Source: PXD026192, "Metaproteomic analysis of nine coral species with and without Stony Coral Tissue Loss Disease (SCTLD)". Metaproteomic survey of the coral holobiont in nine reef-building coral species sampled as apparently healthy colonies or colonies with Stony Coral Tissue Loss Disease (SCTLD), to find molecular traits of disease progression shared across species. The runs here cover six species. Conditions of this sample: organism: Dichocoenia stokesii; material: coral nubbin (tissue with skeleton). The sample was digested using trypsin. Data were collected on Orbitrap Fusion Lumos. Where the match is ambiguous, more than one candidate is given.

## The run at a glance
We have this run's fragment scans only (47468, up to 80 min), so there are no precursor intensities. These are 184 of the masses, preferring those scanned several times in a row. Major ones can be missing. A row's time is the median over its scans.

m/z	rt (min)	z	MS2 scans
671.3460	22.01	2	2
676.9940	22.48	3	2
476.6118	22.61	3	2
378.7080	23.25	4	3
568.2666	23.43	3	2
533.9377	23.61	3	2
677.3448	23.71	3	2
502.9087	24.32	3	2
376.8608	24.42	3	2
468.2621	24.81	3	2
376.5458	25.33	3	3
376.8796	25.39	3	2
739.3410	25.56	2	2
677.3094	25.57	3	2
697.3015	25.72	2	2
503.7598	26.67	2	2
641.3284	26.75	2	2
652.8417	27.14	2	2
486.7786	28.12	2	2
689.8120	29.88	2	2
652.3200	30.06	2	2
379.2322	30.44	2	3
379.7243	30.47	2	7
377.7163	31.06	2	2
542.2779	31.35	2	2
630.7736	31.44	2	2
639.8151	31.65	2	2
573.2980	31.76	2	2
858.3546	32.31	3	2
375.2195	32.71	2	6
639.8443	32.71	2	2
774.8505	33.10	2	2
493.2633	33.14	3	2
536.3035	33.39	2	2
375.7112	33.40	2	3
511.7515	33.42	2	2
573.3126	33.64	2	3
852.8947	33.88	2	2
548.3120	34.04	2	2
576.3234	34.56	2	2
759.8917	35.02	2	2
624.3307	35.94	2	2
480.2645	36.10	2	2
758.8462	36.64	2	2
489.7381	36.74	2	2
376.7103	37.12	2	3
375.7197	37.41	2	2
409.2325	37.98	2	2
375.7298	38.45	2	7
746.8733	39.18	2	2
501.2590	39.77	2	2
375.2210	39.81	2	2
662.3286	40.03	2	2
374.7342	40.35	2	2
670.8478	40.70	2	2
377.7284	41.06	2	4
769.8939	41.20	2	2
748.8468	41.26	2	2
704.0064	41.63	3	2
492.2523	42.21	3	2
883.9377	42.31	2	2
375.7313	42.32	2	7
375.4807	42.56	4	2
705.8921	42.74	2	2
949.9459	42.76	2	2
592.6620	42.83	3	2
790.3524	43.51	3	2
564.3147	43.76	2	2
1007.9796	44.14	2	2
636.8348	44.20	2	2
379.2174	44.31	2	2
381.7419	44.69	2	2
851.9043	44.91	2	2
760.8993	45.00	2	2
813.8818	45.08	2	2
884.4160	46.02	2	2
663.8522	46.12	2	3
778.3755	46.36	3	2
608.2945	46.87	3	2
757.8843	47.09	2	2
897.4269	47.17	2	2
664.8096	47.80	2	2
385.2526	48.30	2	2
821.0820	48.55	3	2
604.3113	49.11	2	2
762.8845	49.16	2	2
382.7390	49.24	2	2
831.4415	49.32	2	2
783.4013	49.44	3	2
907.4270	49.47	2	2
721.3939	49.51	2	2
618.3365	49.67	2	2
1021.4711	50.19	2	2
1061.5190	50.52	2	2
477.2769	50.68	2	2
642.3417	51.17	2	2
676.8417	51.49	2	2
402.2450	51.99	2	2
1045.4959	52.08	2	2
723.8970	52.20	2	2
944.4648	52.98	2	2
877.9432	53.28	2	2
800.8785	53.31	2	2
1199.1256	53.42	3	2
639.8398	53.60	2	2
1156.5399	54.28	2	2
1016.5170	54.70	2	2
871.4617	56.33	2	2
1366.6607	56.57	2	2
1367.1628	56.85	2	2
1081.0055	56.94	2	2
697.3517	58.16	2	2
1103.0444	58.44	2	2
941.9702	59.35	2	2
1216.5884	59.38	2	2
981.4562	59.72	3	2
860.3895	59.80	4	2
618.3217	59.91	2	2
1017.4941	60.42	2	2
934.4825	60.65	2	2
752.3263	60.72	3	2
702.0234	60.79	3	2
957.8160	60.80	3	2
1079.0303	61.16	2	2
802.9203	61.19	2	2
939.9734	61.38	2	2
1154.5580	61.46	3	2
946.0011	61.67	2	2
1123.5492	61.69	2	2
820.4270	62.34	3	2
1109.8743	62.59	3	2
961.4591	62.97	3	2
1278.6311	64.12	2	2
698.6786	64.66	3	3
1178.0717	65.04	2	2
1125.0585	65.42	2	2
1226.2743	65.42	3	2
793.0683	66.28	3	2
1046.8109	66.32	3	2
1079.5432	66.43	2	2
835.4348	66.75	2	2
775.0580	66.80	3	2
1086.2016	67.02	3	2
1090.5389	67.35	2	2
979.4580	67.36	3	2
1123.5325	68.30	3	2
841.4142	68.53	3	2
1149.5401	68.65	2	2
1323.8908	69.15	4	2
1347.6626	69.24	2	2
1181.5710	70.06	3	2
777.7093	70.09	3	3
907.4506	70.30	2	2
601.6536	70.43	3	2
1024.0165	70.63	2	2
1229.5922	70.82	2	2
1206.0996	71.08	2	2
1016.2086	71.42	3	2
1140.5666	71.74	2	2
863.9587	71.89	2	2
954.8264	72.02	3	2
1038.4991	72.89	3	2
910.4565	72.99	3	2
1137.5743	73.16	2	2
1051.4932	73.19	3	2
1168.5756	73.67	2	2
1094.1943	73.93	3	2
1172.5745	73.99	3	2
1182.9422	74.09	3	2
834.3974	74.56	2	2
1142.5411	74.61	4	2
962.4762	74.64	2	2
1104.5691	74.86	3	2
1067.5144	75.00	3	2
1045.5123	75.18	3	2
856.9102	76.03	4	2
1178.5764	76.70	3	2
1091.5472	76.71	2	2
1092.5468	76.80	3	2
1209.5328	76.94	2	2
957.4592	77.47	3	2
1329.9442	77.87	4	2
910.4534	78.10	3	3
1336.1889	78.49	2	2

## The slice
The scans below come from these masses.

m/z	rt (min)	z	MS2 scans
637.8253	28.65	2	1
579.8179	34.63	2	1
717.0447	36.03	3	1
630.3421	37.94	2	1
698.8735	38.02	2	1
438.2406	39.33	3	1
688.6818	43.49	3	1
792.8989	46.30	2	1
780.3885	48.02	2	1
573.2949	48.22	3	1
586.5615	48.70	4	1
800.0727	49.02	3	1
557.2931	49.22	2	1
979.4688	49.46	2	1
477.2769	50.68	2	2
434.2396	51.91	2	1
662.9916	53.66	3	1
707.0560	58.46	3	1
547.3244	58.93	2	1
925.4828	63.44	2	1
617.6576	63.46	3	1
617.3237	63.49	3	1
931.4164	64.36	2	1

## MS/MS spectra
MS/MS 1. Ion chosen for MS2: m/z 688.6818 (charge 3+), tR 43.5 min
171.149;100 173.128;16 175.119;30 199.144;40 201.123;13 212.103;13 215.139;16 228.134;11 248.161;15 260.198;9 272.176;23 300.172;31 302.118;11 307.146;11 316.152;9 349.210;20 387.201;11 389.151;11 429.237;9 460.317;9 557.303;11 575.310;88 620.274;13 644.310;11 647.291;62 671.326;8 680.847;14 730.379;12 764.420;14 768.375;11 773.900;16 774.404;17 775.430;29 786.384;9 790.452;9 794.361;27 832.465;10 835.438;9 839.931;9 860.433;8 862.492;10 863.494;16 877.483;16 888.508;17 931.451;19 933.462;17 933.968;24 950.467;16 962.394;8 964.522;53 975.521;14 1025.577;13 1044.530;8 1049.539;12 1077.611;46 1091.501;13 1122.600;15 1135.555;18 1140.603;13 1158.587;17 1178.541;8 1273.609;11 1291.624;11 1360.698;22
Fragment ions:
ion	m/z
a2	171.149
b2	199.144
y2	248.161
y3	349.210
y5-H2O	557.303
y5	575.310
y12^2	680.847
y13^2	730.379
y14^2	773.900
y14^2 iso1	774.404
y7	775.430
y8	888.508
y17^2	933.462
y17^2 iso1	933.968
b18-H2O^2	950.467
y9	1025.577
y10-H2O	1122.600
y10	1140.603
y12	1360.698
Leading candidate: VVSTMSVGYDHISLPETTK
Confidence in the match: secure
Close rivals: nothing close

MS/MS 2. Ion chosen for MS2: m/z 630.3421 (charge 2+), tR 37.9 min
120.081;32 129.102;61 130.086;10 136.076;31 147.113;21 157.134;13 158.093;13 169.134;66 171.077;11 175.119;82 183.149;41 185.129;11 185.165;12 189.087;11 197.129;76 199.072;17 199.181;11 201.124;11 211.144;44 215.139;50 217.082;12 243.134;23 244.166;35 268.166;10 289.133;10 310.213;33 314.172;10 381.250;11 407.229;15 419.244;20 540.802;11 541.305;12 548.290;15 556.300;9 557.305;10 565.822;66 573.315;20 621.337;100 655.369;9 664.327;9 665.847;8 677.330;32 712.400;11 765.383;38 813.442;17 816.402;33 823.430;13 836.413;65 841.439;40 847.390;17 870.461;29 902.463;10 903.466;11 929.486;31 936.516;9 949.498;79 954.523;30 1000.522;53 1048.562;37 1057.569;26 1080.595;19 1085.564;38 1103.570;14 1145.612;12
Fragment ions:
ion	m/z
y1-NH3	158.093
y1	175.119
a2	215.139
b2	243.134
y2-NH3	289.133
b3	314.172
y3	419.244
y4	548.290
y9-NH3^2	557.305
y9^2	565.822
prec-H2O^2	621.337
y5	677.330
b6	712.400
y6-NH3	816.402
b7-H2O	823.430
b7	841.439
y7-NH3	929.486
b8-H2O	936.516
b8	954.523
y8-NH3	1000.522
a9	1057.569
b9	1085.564
Leading candidate: ELALREELMR
Confidence in the match: secure
Close rivals: nothing close

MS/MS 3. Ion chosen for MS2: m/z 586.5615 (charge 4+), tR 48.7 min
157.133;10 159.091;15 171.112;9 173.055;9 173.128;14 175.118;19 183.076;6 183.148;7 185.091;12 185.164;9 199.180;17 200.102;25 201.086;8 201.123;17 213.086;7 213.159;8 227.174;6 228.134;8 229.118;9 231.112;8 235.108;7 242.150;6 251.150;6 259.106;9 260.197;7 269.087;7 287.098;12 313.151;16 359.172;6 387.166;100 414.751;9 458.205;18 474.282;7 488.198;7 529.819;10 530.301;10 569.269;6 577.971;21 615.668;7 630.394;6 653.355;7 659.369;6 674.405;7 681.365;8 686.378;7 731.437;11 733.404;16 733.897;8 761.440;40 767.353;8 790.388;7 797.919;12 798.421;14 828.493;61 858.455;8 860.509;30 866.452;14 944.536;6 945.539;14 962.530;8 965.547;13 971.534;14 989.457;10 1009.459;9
Fragment ions: -
Leading candidate: unidentified

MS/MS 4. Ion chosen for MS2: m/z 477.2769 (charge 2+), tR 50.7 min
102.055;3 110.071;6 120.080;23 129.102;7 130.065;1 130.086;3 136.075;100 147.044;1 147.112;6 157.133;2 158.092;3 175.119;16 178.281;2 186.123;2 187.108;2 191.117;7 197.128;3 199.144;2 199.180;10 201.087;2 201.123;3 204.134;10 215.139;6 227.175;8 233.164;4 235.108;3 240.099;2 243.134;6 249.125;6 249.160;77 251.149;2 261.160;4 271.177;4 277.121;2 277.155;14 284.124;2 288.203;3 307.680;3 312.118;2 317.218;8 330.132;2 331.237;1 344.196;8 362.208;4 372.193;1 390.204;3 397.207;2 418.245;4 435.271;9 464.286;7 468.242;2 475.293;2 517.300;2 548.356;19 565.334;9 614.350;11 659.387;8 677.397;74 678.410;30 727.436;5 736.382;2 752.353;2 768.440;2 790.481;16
Fragment ions:
ion	m/z
immonium E	102.055
immonium F	120.080
immonium Y	136.075
y1-NH3	158.092
y1	175.119
internal IE-CO	215.139
internal LF-CO	233.164
internal IE	243.134
a2	249.160
internal LF	261.160
y2-NH3	271.177
b2	277.155
y2	288.203
internal ELF-H2O	372.193
internal ELF	390.204
y3-NH3	418.245
y3	435.271
y4	548.356
y5-H2O	659.387
y5	677.397
y6	790.481
Leading candidate: YIELFLR
Confidence in the match: uncertain
Close rivals: YLELFLR (uncertain)
These differ only by I and L, which have the same mass.

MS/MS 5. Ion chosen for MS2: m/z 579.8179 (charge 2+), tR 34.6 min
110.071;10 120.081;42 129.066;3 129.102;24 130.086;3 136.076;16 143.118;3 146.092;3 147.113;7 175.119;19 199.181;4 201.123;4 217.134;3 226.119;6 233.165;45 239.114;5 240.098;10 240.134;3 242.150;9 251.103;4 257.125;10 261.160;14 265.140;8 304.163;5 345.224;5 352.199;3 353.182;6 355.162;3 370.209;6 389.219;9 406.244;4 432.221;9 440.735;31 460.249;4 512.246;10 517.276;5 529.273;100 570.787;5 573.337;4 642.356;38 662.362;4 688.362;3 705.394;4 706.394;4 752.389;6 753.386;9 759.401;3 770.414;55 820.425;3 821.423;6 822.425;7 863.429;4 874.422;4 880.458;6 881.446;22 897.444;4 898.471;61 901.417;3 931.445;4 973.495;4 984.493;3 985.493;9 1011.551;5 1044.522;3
Fragment ions:
ion	m/z
immonium F	120.081
y1	175.119
internal PQ	226.119
a2	233.165
internal LQ	242.150
internal QQ	257.125
b2	261.160
y4^2	265.140
y2	304.163
internal PQE	355.162
internal LQQ	370.209
b3	389.219
y3	432.221
y7-H2O^2	440.735
y4-NH3	512.246
b4	517.276
y4	529.273
y5	642.356
y6-NH3	753.386
y6	770.414
y7-H2O	880.458
y7-NH3	881.446
y7	898.471
y8	1011.551
Leading candidate: FLQQLPQER
Confidence in the match: secure
Close rivals: nothing close

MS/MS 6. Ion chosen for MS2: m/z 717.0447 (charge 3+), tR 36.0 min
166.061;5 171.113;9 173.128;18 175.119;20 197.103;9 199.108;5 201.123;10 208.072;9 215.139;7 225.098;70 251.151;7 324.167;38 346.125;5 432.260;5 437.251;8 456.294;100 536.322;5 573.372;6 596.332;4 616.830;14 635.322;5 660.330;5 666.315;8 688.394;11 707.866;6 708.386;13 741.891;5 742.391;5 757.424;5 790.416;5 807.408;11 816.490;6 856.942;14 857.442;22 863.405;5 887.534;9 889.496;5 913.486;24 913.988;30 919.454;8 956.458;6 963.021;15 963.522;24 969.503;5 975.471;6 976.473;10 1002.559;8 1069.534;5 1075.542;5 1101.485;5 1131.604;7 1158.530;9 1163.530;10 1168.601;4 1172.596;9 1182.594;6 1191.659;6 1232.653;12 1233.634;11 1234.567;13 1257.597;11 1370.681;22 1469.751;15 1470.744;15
Fragment ions:
ion	m/z
y1	175.119
a2	197.103
b2	225.098
b3	324.167
b4	437.251
y4	456.294
b5	536.322
y14^2	741.891
y14^2 iso1	742.391
y7	757.424
y15^2	807.408
y16^2	856.942
y16^2 iso1	857.442
y17^2	913.486
y17^2 iso1	913.988
y18^2	963.021
y18^2 iso1	963.522
y9	969.503
Leading candidate: SHVIVMAATNRPN(deam)SVDPALR
Confidence in the match: favoured
Close rivals: nothing close

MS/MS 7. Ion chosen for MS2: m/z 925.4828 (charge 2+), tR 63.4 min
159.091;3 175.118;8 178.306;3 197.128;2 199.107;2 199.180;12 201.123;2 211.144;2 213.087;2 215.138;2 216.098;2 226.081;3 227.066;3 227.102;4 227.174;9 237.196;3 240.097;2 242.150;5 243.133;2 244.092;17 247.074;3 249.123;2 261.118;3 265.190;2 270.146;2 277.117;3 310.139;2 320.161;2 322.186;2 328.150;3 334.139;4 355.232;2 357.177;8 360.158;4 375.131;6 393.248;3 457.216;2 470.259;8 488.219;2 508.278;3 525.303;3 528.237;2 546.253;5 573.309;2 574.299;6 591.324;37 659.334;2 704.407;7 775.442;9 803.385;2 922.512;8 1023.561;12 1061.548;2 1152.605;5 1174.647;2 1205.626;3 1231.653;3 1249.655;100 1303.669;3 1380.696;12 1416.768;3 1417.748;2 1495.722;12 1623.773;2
Fragment ions:
ion	m/z
y1	175.118
internal PT	199.107
a2	199.180
internal IP	211.144
internal QD-CO	216.098
b2	227.174
internal LQ	242.150
internal QD	244.092
internal DM	247.074
internal PTA	270.146
internal TAF	320.161
y2	322.186
internal P(ox)DV	328.150
b3	355.232
internal LQD	357.177
internal QDM	375.131
b4	470.259
internal LQDM	488.219
internal P(ox)DVFA	546.253
y5-H2O	573.309
y5-NH3	574.299
y5	591.324
internal P(ox)DVFAI	659.334
y6	704.407
y7	775.442
y14-H2O^2	803.385
y8	922.512
y11-H2O	1231.653
y11	1249.655
y12	1380.696
y13	1495.722
y14	1623.773
Leading candidate: LLQDMP(ox)DVFAIPTAFR
Confidence in the match: probable
Close rivals: LLQDM(ox)PDVFAIPTAFR (outside chance)
Same sequence; the site is what is uncertain.

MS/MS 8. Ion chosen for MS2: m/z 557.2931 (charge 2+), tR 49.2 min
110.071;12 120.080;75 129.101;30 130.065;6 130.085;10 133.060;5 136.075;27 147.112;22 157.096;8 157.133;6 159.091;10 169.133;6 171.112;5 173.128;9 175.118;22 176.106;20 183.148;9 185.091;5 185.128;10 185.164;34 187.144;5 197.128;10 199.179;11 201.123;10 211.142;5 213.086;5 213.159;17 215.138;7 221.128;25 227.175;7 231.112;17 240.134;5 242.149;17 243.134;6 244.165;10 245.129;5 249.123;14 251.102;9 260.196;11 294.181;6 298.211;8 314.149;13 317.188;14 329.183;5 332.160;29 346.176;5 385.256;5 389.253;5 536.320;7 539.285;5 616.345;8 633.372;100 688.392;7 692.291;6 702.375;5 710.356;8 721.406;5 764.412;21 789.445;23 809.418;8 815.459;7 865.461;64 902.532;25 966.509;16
Fragment ions:
ion	m/z
immonium F	120.080
y1	175.118
internal TL-CO	187.144
internal TL-H2O	197.128
internal TL	215.138
a2	221.128
b2-H2O	231.112
internal PF	245.129
b2	249.123
y5^2	317.188
b3-H2O	332.160
internal PFT	346.176
y3	389.253
y4	536.320
y5-NH3	616.345
y5	633.372
y6	764.412
y7	865.461
y8	966.509
Leading candidate: FTTMPFTLR
Confidence in the match: secure
Close rivals: nothing close

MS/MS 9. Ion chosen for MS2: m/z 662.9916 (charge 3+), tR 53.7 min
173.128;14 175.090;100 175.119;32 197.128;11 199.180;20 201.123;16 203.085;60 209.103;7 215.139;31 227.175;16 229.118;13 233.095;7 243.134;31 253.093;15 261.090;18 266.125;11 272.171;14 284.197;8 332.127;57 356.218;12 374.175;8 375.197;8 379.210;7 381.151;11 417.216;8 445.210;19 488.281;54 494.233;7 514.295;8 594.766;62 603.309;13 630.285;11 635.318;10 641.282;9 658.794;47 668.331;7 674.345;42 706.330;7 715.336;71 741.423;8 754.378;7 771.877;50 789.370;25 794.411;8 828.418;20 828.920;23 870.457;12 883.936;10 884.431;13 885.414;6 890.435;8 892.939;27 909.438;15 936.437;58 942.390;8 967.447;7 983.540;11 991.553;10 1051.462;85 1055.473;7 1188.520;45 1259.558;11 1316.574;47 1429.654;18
Fragment ions:
ion	m/z
a2	175.090
y1	175.119
internal II-CO	199.180
internal DL-CO	201.123
b2	203.085
internal AH	209.103
internal EI-CO	215.139
internal II	227.175
internal DL	229.118
internal ME-CO	233.095
internal EI	243.134
internal HD	253.093
internal ME	261.090
internal GAH	266.125
internal ILG	284.197
b3	332.127
internal EII	356.218
internal MEI	374.175
y3	375.197
internal LGAH	379.210
internal GAHD	381.151
a4	417.216
b4	445.210
y4	488.281
y10^2	594.766
y5	603.309
y11^2	630.285
y12^2	658.794
y6	674.345
y13-H2O^2	706.330
y13^2	715.336
y14^2	771.877
y7	789.370
y15^2	828.418
y15^2 iso1	828.920
y16-H2O^2	883.936
y16-NH3^2	884.431
y16^2	892.939
y8	936.437
y9	1051.462
y10	1188.520
y11	1259.558
y12	1316.574
y13	1429.654
Leading candidate: AMEIILGAHDFDADLAER
Confidence in the match: secure
Close rivals: nothing close

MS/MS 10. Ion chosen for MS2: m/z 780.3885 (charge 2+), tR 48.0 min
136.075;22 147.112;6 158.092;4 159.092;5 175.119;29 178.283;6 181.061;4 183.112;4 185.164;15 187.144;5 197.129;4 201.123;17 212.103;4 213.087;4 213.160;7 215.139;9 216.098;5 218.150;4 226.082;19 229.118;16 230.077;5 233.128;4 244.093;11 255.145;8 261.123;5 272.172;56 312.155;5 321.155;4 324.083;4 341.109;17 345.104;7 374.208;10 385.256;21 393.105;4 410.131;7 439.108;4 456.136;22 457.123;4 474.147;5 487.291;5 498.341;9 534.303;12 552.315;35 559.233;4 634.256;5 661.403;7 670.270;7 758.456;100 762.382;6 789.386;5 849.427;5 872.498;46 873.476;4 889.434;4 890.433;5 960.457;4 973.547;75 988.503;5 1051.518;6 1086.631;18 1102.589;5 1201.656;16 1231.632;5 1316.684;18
Fragment ions: -
Leading candidate: none found

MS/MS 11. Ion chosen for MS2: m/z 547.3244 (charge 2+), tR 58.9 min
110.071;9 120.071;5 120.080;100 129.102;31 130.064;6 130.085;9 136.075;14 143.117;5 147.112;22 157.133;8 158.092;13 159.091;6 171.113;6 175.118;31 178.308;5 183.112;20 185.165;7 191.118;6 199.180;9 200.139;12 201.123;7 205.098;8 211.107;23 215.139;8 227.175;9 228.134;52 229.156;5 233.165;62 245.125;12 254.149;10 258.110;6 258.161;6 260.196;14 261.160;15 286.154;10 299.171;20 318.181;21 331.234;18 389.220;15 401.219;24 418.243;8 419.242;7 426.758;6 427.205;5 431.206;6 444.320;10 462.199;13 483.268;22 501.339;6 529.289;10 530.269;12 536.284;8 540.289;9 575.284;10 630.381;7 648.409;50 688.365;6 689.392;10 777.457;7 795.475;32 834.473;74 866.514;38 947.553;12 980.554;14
Fragment ions:
ion	m/z
immonium F	120.080
y1-H2O	129.102
y1-NH3	130.085
y1	147.112
a2	200.139
internal FG	205.098
b2-NH3	211.107
b2	228.134
internal FL-CO	233.165
y2	260.196
internal FL	261.160
b3	299.171
internal GFL	318.181
y3	331.234
internal GFLA	389.220
y4	444.320
y6	648.409
y7	795.475
y8	866.514
y9	980.554
Leading candidate: LNAFGFLALK
Confidence in the match: secure
Close rivals: nothing close

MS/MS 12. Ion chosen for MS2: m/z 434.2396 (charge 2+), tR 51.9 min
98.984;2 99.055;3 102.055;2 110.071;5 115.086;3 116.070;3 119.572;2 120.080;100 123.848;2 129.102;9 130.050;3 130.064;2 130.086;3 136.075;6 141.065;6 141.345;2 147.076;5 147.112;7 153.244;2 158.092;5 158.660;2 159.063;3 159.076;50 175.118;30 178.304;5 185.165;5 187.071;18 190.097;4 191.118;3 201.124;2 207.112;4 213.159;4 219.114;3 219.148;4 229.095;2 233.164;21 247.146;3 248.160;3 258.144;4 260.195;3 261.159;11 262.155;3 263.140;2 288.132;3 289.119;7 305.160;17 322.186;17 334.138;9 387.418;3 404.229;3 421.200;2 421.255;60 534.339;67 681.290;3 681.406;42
Fragment ions:
ion	m/z
immonium F	120.080
y1-NH3	158.092
a2	159.076
y1	175.118
internal LV-CO	185.165
b2	187.071
internal AF-CO	191.118
internal LV	213.159
internal AF	219.114
internal FL-CO	233.164
internal FL	261.159
y2-NH3	305.160
y2	322.186
b3	334.138
y3-NH3	404.229
y3	421.255
y4	534.339
y5	681.406
Leading candidate: DAFLVFR
Confidence in the match: probable
Close rivals: nothing close

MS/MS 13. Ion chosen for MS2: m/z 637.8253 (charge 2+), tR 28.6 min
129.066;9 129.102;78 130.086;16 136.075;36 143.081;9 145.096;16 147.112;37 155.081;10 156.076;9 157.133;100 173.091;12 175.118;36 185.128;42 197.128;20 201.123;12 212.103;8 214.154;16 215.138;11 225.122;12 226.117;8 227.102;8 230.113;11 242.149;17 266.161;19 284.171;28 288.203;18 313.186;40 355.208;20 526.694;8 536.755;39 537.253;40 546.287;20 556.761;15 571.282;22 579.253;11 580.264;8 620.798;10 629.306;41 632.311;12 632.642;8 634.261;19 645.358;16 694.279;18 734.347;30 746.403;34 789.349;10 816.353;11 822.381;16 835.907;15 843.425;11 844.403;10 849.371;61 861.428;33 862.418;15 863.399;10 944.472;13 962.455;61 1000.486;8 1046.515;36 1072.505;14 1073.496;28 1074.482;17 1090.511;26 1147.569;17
Fragment ions:
ion	m/z
y1-H2O	129.102
y1-NH3	130.086
immonium Y	136.075
y1	147.112
a2	157.133
b2	185.128
internal IQ-CO	214.154
internal IQ	242.149
y2-H2O	266.161
y2	284.171
b3	313.186
y3	355.208
y9-H2O^2	536.755
y9-H2O^2 iso1	537.253
y5	571.282
prec-NH3^2	629.306
y6	734.347
y7	849.371
y8	962.455
y9-H2O	1072.505
y9-NH3	1073.496
y9	1090.511
Leading candidate: AIQLDYSEAHK
Confidence in the match: secure
Close rivals: nothing close

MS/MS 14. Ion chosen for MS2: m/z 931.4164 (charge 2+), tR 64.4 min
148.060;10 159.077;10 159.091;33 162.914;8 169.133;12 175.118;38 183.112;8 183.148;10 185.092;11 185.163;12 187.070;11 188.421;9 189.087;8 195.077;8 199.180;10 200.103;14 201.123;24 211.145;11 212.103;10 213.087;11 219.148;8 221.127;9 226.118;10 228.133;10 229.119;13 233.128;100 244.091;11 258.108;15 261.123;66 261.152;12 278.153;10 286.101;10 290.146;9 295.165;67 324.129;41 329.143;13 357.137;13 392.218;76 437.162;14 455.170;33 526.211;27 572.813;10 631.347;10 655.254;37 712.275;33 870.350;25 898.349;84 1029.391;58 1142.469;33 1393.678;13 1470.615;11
Fragment ions:
ion	m/z
a2	159.077
immonium W	159.091
b2	187.070
internal AQ	200.103
internal PY-CO	233.128
internal QE	258.108
internal PY	261.123
y2	295.165
b3	324.129
internal AQE	329.143
y3	392.218
b4-H2O	437.162
b4	455.170
b5	526.211
b6	655.254
b7	712.275
a8	870.350
b8	898.349
b9	1029.391
b10	1142.469
b13	1470.615
Leading candidate: DAHMAEGWMIAQEPYL
Confidence in the match: secure
Close rivals: nothing close

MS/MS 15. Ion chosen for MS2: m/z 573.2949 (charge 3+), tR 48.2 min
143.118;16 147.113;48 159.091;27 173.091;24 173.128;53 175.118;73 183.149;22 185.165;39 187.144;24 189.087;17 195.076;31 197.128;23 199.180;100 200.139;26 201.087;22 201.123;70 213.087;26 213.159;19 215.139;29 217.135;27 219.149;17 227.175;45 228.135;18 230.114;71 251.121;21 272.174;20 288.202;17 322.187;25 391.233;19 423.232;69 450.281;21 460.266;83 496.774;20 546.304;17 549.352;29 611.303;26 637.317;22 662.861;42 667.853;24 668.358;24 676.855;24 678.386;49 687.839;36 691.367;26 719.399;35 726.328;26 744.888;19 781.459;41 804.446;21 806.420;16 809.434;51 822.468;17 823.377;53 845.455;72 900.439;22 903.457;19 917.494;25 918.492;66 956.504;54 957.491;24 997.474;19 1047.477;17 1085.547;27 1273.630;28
Fragment ions:
ion	m/z
y1	147.113
b2-NH3	213.087
y3-NH3^2	217.135
b2	230.114
y3	450.281
y4	549.352
y10^2	637.317
y11^2	687.839
y6	809.434
y7	956.504
y8	1085.547
y10	1273.630
Leading candidate: TQLTSTEFMEVFRK selected as M+1
Confidence in the match: secure
Close rivals: nothing close

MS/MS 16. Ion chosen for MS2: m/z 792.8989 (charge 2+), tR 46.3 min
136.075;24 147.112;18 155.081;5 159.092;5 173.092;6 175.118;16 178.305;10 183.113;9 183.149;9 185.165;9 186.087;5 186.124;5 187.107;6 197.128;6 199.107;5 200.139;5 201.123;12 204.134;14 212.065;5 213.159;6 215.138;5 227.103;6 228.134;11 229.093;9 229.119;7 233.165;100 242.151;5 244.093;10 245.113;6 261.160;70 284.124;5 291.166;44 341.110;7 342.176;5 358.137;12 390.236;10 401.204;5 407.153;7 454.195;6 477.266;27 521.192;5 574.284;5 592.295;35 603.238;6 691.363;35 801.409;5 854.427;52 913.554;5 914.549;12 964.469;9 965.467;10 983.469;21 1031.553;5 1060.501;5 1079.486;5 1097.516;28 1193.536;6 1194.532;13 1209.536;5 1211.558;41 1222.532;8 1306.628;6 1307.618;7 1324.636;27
Fragment ions:
ion	m/z
immonium Y	136.075
y1	147.112
y2-H2O	186.124
y2-NH3	187.107
internal IN-CO	200.139
y2	204.134
internal IN	228.134
internal NN	229.093
a2	233.165
internal NE	244.093
b2	261.160
y3	291.166
internal INN	342.176
internal NNE	358.137
y4	390.236
internal VDSV	401.204
internal NEY	407.153
y5	477.266
y6-H2O	574.284
y6	592.295
y7	691.363
y8	854.427
y9-H2O	965.467
y9	983.469
y10	1097.516
y11-H2O	1193.536
y11-NH3	1194.532
y11	1211.558
y12-H2O	1306.628
y12-NH3	1307.618
y12	1324.636
Leading candidate: LFINNEYVDSVSGK
Confidence in the match: secure
Close rivals: nothing close

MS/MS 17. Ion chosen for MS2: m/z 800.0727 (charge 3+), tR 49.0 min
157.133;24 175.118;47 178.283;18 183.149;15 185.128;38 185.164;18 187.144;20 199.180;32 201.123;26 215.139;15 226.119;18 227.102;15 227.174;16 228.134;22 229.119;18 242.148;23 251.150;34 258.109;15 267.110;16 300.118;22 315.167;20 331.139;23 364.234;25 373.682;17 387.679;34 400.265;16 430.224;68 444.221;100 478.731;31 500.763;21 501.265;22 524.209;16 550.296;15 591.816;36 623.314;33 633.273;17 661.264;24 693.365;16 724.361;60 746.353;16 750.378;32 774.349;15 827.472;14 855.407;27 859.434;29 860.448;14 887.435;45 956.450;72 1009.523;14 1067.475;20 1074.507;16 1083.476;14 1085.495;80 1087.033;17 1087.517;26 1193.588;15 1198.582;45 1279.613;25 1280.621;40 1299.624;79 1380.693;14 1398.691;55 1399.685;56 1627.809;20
Fragment ions: -
Leading candidate: no reliable match

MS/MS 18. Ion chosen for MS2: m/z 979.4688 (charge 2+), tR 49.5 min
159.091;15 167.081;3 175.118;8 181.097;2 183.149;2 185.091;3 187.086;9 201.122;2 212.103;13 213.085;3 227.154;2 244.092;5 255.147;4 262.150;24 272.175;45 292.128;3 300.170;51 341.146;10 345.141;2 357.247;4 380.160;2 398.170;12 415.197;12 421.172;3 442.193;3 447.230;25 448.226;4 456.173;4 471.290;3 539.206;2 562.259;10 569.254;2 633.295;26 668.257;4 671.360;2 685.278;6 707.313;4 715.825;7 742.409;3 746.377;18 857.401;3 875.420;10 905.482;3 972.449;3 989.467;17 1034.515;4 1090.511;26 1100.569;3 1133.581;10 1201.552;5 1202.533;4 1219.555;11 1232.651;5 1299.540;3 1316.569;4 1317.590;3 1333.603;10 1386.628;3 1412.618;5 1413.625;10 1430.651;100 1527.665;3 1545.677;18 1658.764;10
Fragment ions:
ion	m/z
immonium W	159.091
y1	175.118
internal DP-CO	185.091
internal PN	212.103
internal DP	213.085
internal NE	244.092
y2	262.150
a2	272.175
b2	300.170
internal PNE	341.146
internal NET	345.141
internal WLD	415.197
internal PNET	442.193
y4	447.230
internal DPNE	456.173
y5	562.259
y6	633.295
internal PNETNE	685.278
y13-NH3^2	707.313
y13^2	715.825
y7	746.377
y8	875.420
y9	989.467
y10	1090.511
y11-H2O	1201.552
y11-NH3	1202.533
y11	1219.555
y12-NH3	1316.569
y12	1333.603
y13-NH3	1413.625
y13	1430.651
y14-H2O	1527.665
y14	1545.677
y15	1658.764
Leading candidate: IWLDPNETNEIAN(deam)ANSR
Confidence in the match: probable
Close rivals: nothing close

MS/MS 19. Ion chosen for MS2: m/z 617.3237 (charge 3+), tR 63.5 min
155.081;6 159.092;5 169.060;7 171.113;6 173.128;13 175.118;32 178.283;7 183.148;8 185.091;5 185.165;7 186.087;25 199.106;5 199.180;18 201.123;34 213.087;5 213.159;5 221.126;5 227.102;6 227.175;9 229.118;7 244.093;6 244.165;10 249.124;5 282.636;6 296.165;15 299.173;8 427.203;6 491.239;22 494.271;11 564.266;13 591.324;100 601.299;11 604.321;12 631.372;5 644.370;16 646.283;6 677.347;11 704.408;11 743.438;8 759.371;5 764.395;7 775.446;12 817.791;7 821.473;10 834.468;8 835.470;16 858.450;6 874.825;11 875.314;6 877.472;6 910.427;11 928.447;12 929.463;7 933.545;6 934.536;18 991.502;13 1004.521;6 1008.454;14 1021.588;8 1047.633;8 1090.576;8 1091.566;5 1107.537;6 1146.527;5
The same neutral mass as scan 7, in a different charge state and at about the same time. A modification may sit on another residue here, which would move the fragments between the two sites. Recurring here: that scan's b2, y1, y5, y6 and y7.
Fragment ions:
ion	m/z
y1	175.118
a2	199.180
b2	227.175
y5^2	296.165
y4	494.271
y5	591.324
y6	704.408
y7	775.446
b8-H2O	910.427
b8	928.447
y9	1021.588
Leading candidate: LLQDM(ox)PDVFAIPTAFR
Confidence in the match: secure
Close rivals: nothing close

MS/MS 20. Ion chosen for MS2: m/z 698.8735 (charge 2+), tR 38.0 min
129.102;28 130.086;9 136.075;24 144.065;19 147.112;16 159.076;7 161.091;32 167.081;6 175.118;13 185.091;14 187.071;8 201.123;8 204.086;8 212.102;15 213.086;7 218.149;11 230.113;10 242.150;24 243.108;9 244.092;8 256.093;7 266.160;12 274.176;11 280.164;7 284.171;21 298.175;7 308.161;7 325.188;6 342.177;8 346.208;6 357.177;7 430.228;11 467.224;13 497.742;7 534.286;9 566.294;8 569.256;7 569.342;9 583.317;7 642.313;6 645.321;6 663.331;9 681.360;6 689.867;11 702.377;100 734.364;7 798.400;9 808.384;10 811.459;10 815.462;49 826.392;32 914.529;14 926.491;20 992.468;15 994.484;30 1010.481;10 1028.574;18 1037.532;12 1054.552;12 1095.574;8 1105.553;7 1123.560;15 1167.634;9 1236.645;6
Fragment ions:
ion	m/z
y1-H2O	129.102
y1-NH3	130.086
y1	147.112
b2-H2O	212.102
b2-NH3	213.086
b2	230.113
y2-H2O	266.160
y2	284.171
b3-H2O	325.188
internal IQD	357.177
b5-NH3	569.256
y5	569.342
b6-H2O	681.360
prec-H2O^2	689.867
y7	811.459
y8	926.491
y9-NH3	1037.532
y9	1054.552
b10-H2O	1095.574
y10	1167.634
Leading candidate: QTIQDLEATIHK
Confidence in the match: secure
Close rivals: nothing close

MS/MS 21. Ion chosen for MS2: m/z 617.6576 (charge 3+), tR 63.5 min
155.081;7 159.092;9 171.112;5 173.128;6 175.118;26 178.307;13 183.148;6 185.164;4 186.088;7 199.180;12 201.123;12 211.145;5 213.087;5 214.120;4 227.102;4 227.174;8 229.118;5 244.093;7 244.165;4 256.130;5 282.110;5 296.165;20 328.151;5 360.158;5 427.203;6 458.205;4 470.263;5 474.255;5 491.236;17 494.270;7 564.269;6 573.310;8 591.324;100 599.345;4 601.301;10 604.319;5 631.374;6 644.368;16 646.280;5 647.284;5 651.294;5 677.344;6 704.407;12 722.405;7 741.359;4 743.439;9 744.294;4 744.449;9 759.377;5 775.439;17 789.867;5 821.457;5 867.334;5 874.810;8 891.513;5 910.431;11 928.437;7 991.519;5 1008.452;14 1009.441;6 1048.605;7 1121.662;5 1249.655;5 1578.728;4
Fragment ions:
ion	m/z
y1	175.118
internal IP-CO	183.148
a2	199.180
internal IP	211.145
internal PD	213.087
b2	227.174
internal QD	244.093
y5^2	296.165
b4	470.263
y4	494.270
y5-H2O	573.310
y5	591.324
y6	704.407
y7	775.439
b8-H2O	910.431
b8	928.437
Leading candidate: LLQDM(ox)PDVFAIPTAFR selected as M+1
Confidence in the match: uncertain
Close rivals: LLQDMP(ox)DVFAIPTAFR selected as M+1 (uncertain)
Same sequence; the site is what is uncertain.

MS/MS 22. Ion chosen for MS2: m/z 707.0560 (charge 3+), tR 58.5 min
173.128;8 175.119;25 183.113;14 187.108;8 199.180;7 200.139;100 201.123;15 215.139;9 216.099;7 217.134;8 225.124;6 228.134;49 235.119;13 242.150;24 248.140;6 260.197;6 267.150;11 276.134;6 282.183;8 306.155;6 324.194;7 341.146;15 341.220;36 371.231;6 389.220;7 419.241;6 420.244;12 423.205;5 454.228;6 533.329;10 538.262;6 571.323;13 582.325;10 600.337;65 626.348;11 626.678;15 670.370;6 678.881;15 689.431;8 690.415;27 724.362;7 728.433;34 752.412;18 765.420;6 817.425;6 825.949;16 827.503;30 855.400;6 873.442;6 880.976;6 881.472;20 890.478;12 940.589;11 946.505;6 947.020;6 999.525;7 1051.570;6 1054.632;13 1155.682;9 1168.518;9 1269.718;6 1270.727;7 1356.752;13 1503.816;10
Fragment ions:
ion	m/z
a2	200.139
internal NT	216.099
b2	228.134
internal LQ	242.150
internal QF-CO	248.140
y2	260.197
internal QF	276.134
b3-NH3	324.194
internal PDQ	341.146
b3	341.220
y3-NH3	371.231
internal LQF	389.220
internal QFF	423.205
internal PDQI	454.228
y5-H2O	582.325
y5	600.337
y12-NH3^2	670.370
y12^2	678.881
y6	728.433
y13^2	752.412
y14-NH3^2	817.425
y14^2	825.949
y7	827.503
y15-H2O^2	880.976
y15-NH3^2	881.472
y8	940.589
y9	1054.632
y10	1155.682
y11	1269.718
y11 iso1	1270.727
y12	1356.752
y13	1503.816
Leading candidate: NLLQFFSNTNIVKPDQIK
Confidence in the match: secure
Close rivals: nothing close

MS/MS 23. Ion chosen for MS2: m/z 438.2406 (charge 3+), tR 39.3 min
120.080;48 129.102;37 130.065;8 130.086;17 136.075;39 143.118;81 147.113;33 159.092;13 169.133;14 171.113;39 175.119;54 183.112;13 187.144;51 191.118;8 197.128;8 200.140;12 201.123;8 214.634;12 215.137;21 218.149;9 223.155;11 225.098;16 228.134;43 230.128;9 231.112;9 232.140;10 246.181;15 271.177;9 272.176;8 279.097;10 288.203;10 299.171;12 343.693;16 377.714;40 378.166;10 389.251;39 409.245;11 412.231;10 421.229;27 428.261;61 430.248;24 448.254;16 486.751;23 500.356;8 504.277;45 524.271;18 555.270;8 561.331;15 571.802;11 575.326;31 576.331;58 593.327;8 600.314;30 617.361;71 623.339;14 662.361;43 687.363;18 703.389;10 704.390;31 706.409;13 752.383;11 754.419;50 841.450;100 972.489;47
Fragment ions:
ion	m/z
a2	143.118
b2	171.113
y1	175.119
internal TI-CO	187.144
internal TI-H2O	197.128
a3	200.140
internal TI	215.137
internal SH	225.098
b3	228.134
y2-NH3	271.177
y2	288.203
y6^2	377.714
y3	389.251
y7^2	421.229
y8^2	486.751
y4	504.277
y10^2	571.802
y11^2	600.314
y5	617.361
y6	754.419
y7	841.450
y8	972.489
Leading candidate: LGGLMSHIDTIR
Confidence in the match: secure
Close rivals: nothing close

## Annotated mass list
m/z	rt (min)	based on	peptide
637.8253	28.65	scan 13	AIQLDYSEAHK
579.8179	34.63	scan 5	FLQQLPQER
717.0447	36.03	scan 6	SHVIVMAATNRPN(deam)SVDPALR (uncertain)
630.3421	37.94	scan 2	ELALREELMR
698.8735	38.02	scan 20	QTIQDLEATIHK
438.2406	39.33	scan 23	LGGLMSHIDTIR
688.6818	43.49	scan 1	VVSTMSVGYDHISLPETTK
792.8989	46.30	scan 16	LFINNEYVDSVSGK
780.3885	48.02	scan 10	not assigned
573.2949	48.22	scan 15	TQLTSTEFMEVFRK selected as M+1
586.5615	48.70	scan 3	not assigned
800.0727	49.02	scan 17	not assigned
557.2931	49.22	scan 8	FTTMPFTLR
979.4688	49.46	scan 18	IWLDPNETNEIAN(deam)ANSR
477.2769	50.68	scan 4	YIELFLR (I or L uncertain)
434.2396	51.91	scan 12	DAFLVFR
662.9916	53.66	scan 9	AMEIILGAHDFDADLAER
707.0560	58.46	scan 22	NLLQFFSNTNIVKPDQIK
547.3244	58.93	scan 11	LNAFGFLALK
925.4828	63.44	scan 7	LLQDMP(ox)DVFAIPTAFR (site uncertain)
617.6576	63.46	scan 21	LLQDM(ox)PDVFAIPTAFR selected as M+1 (site uncertain)
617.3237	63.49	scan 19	LLQDM(ox)PDVFAIPTAFR
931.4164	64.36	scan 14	DAHMAEGWMIAQEPYL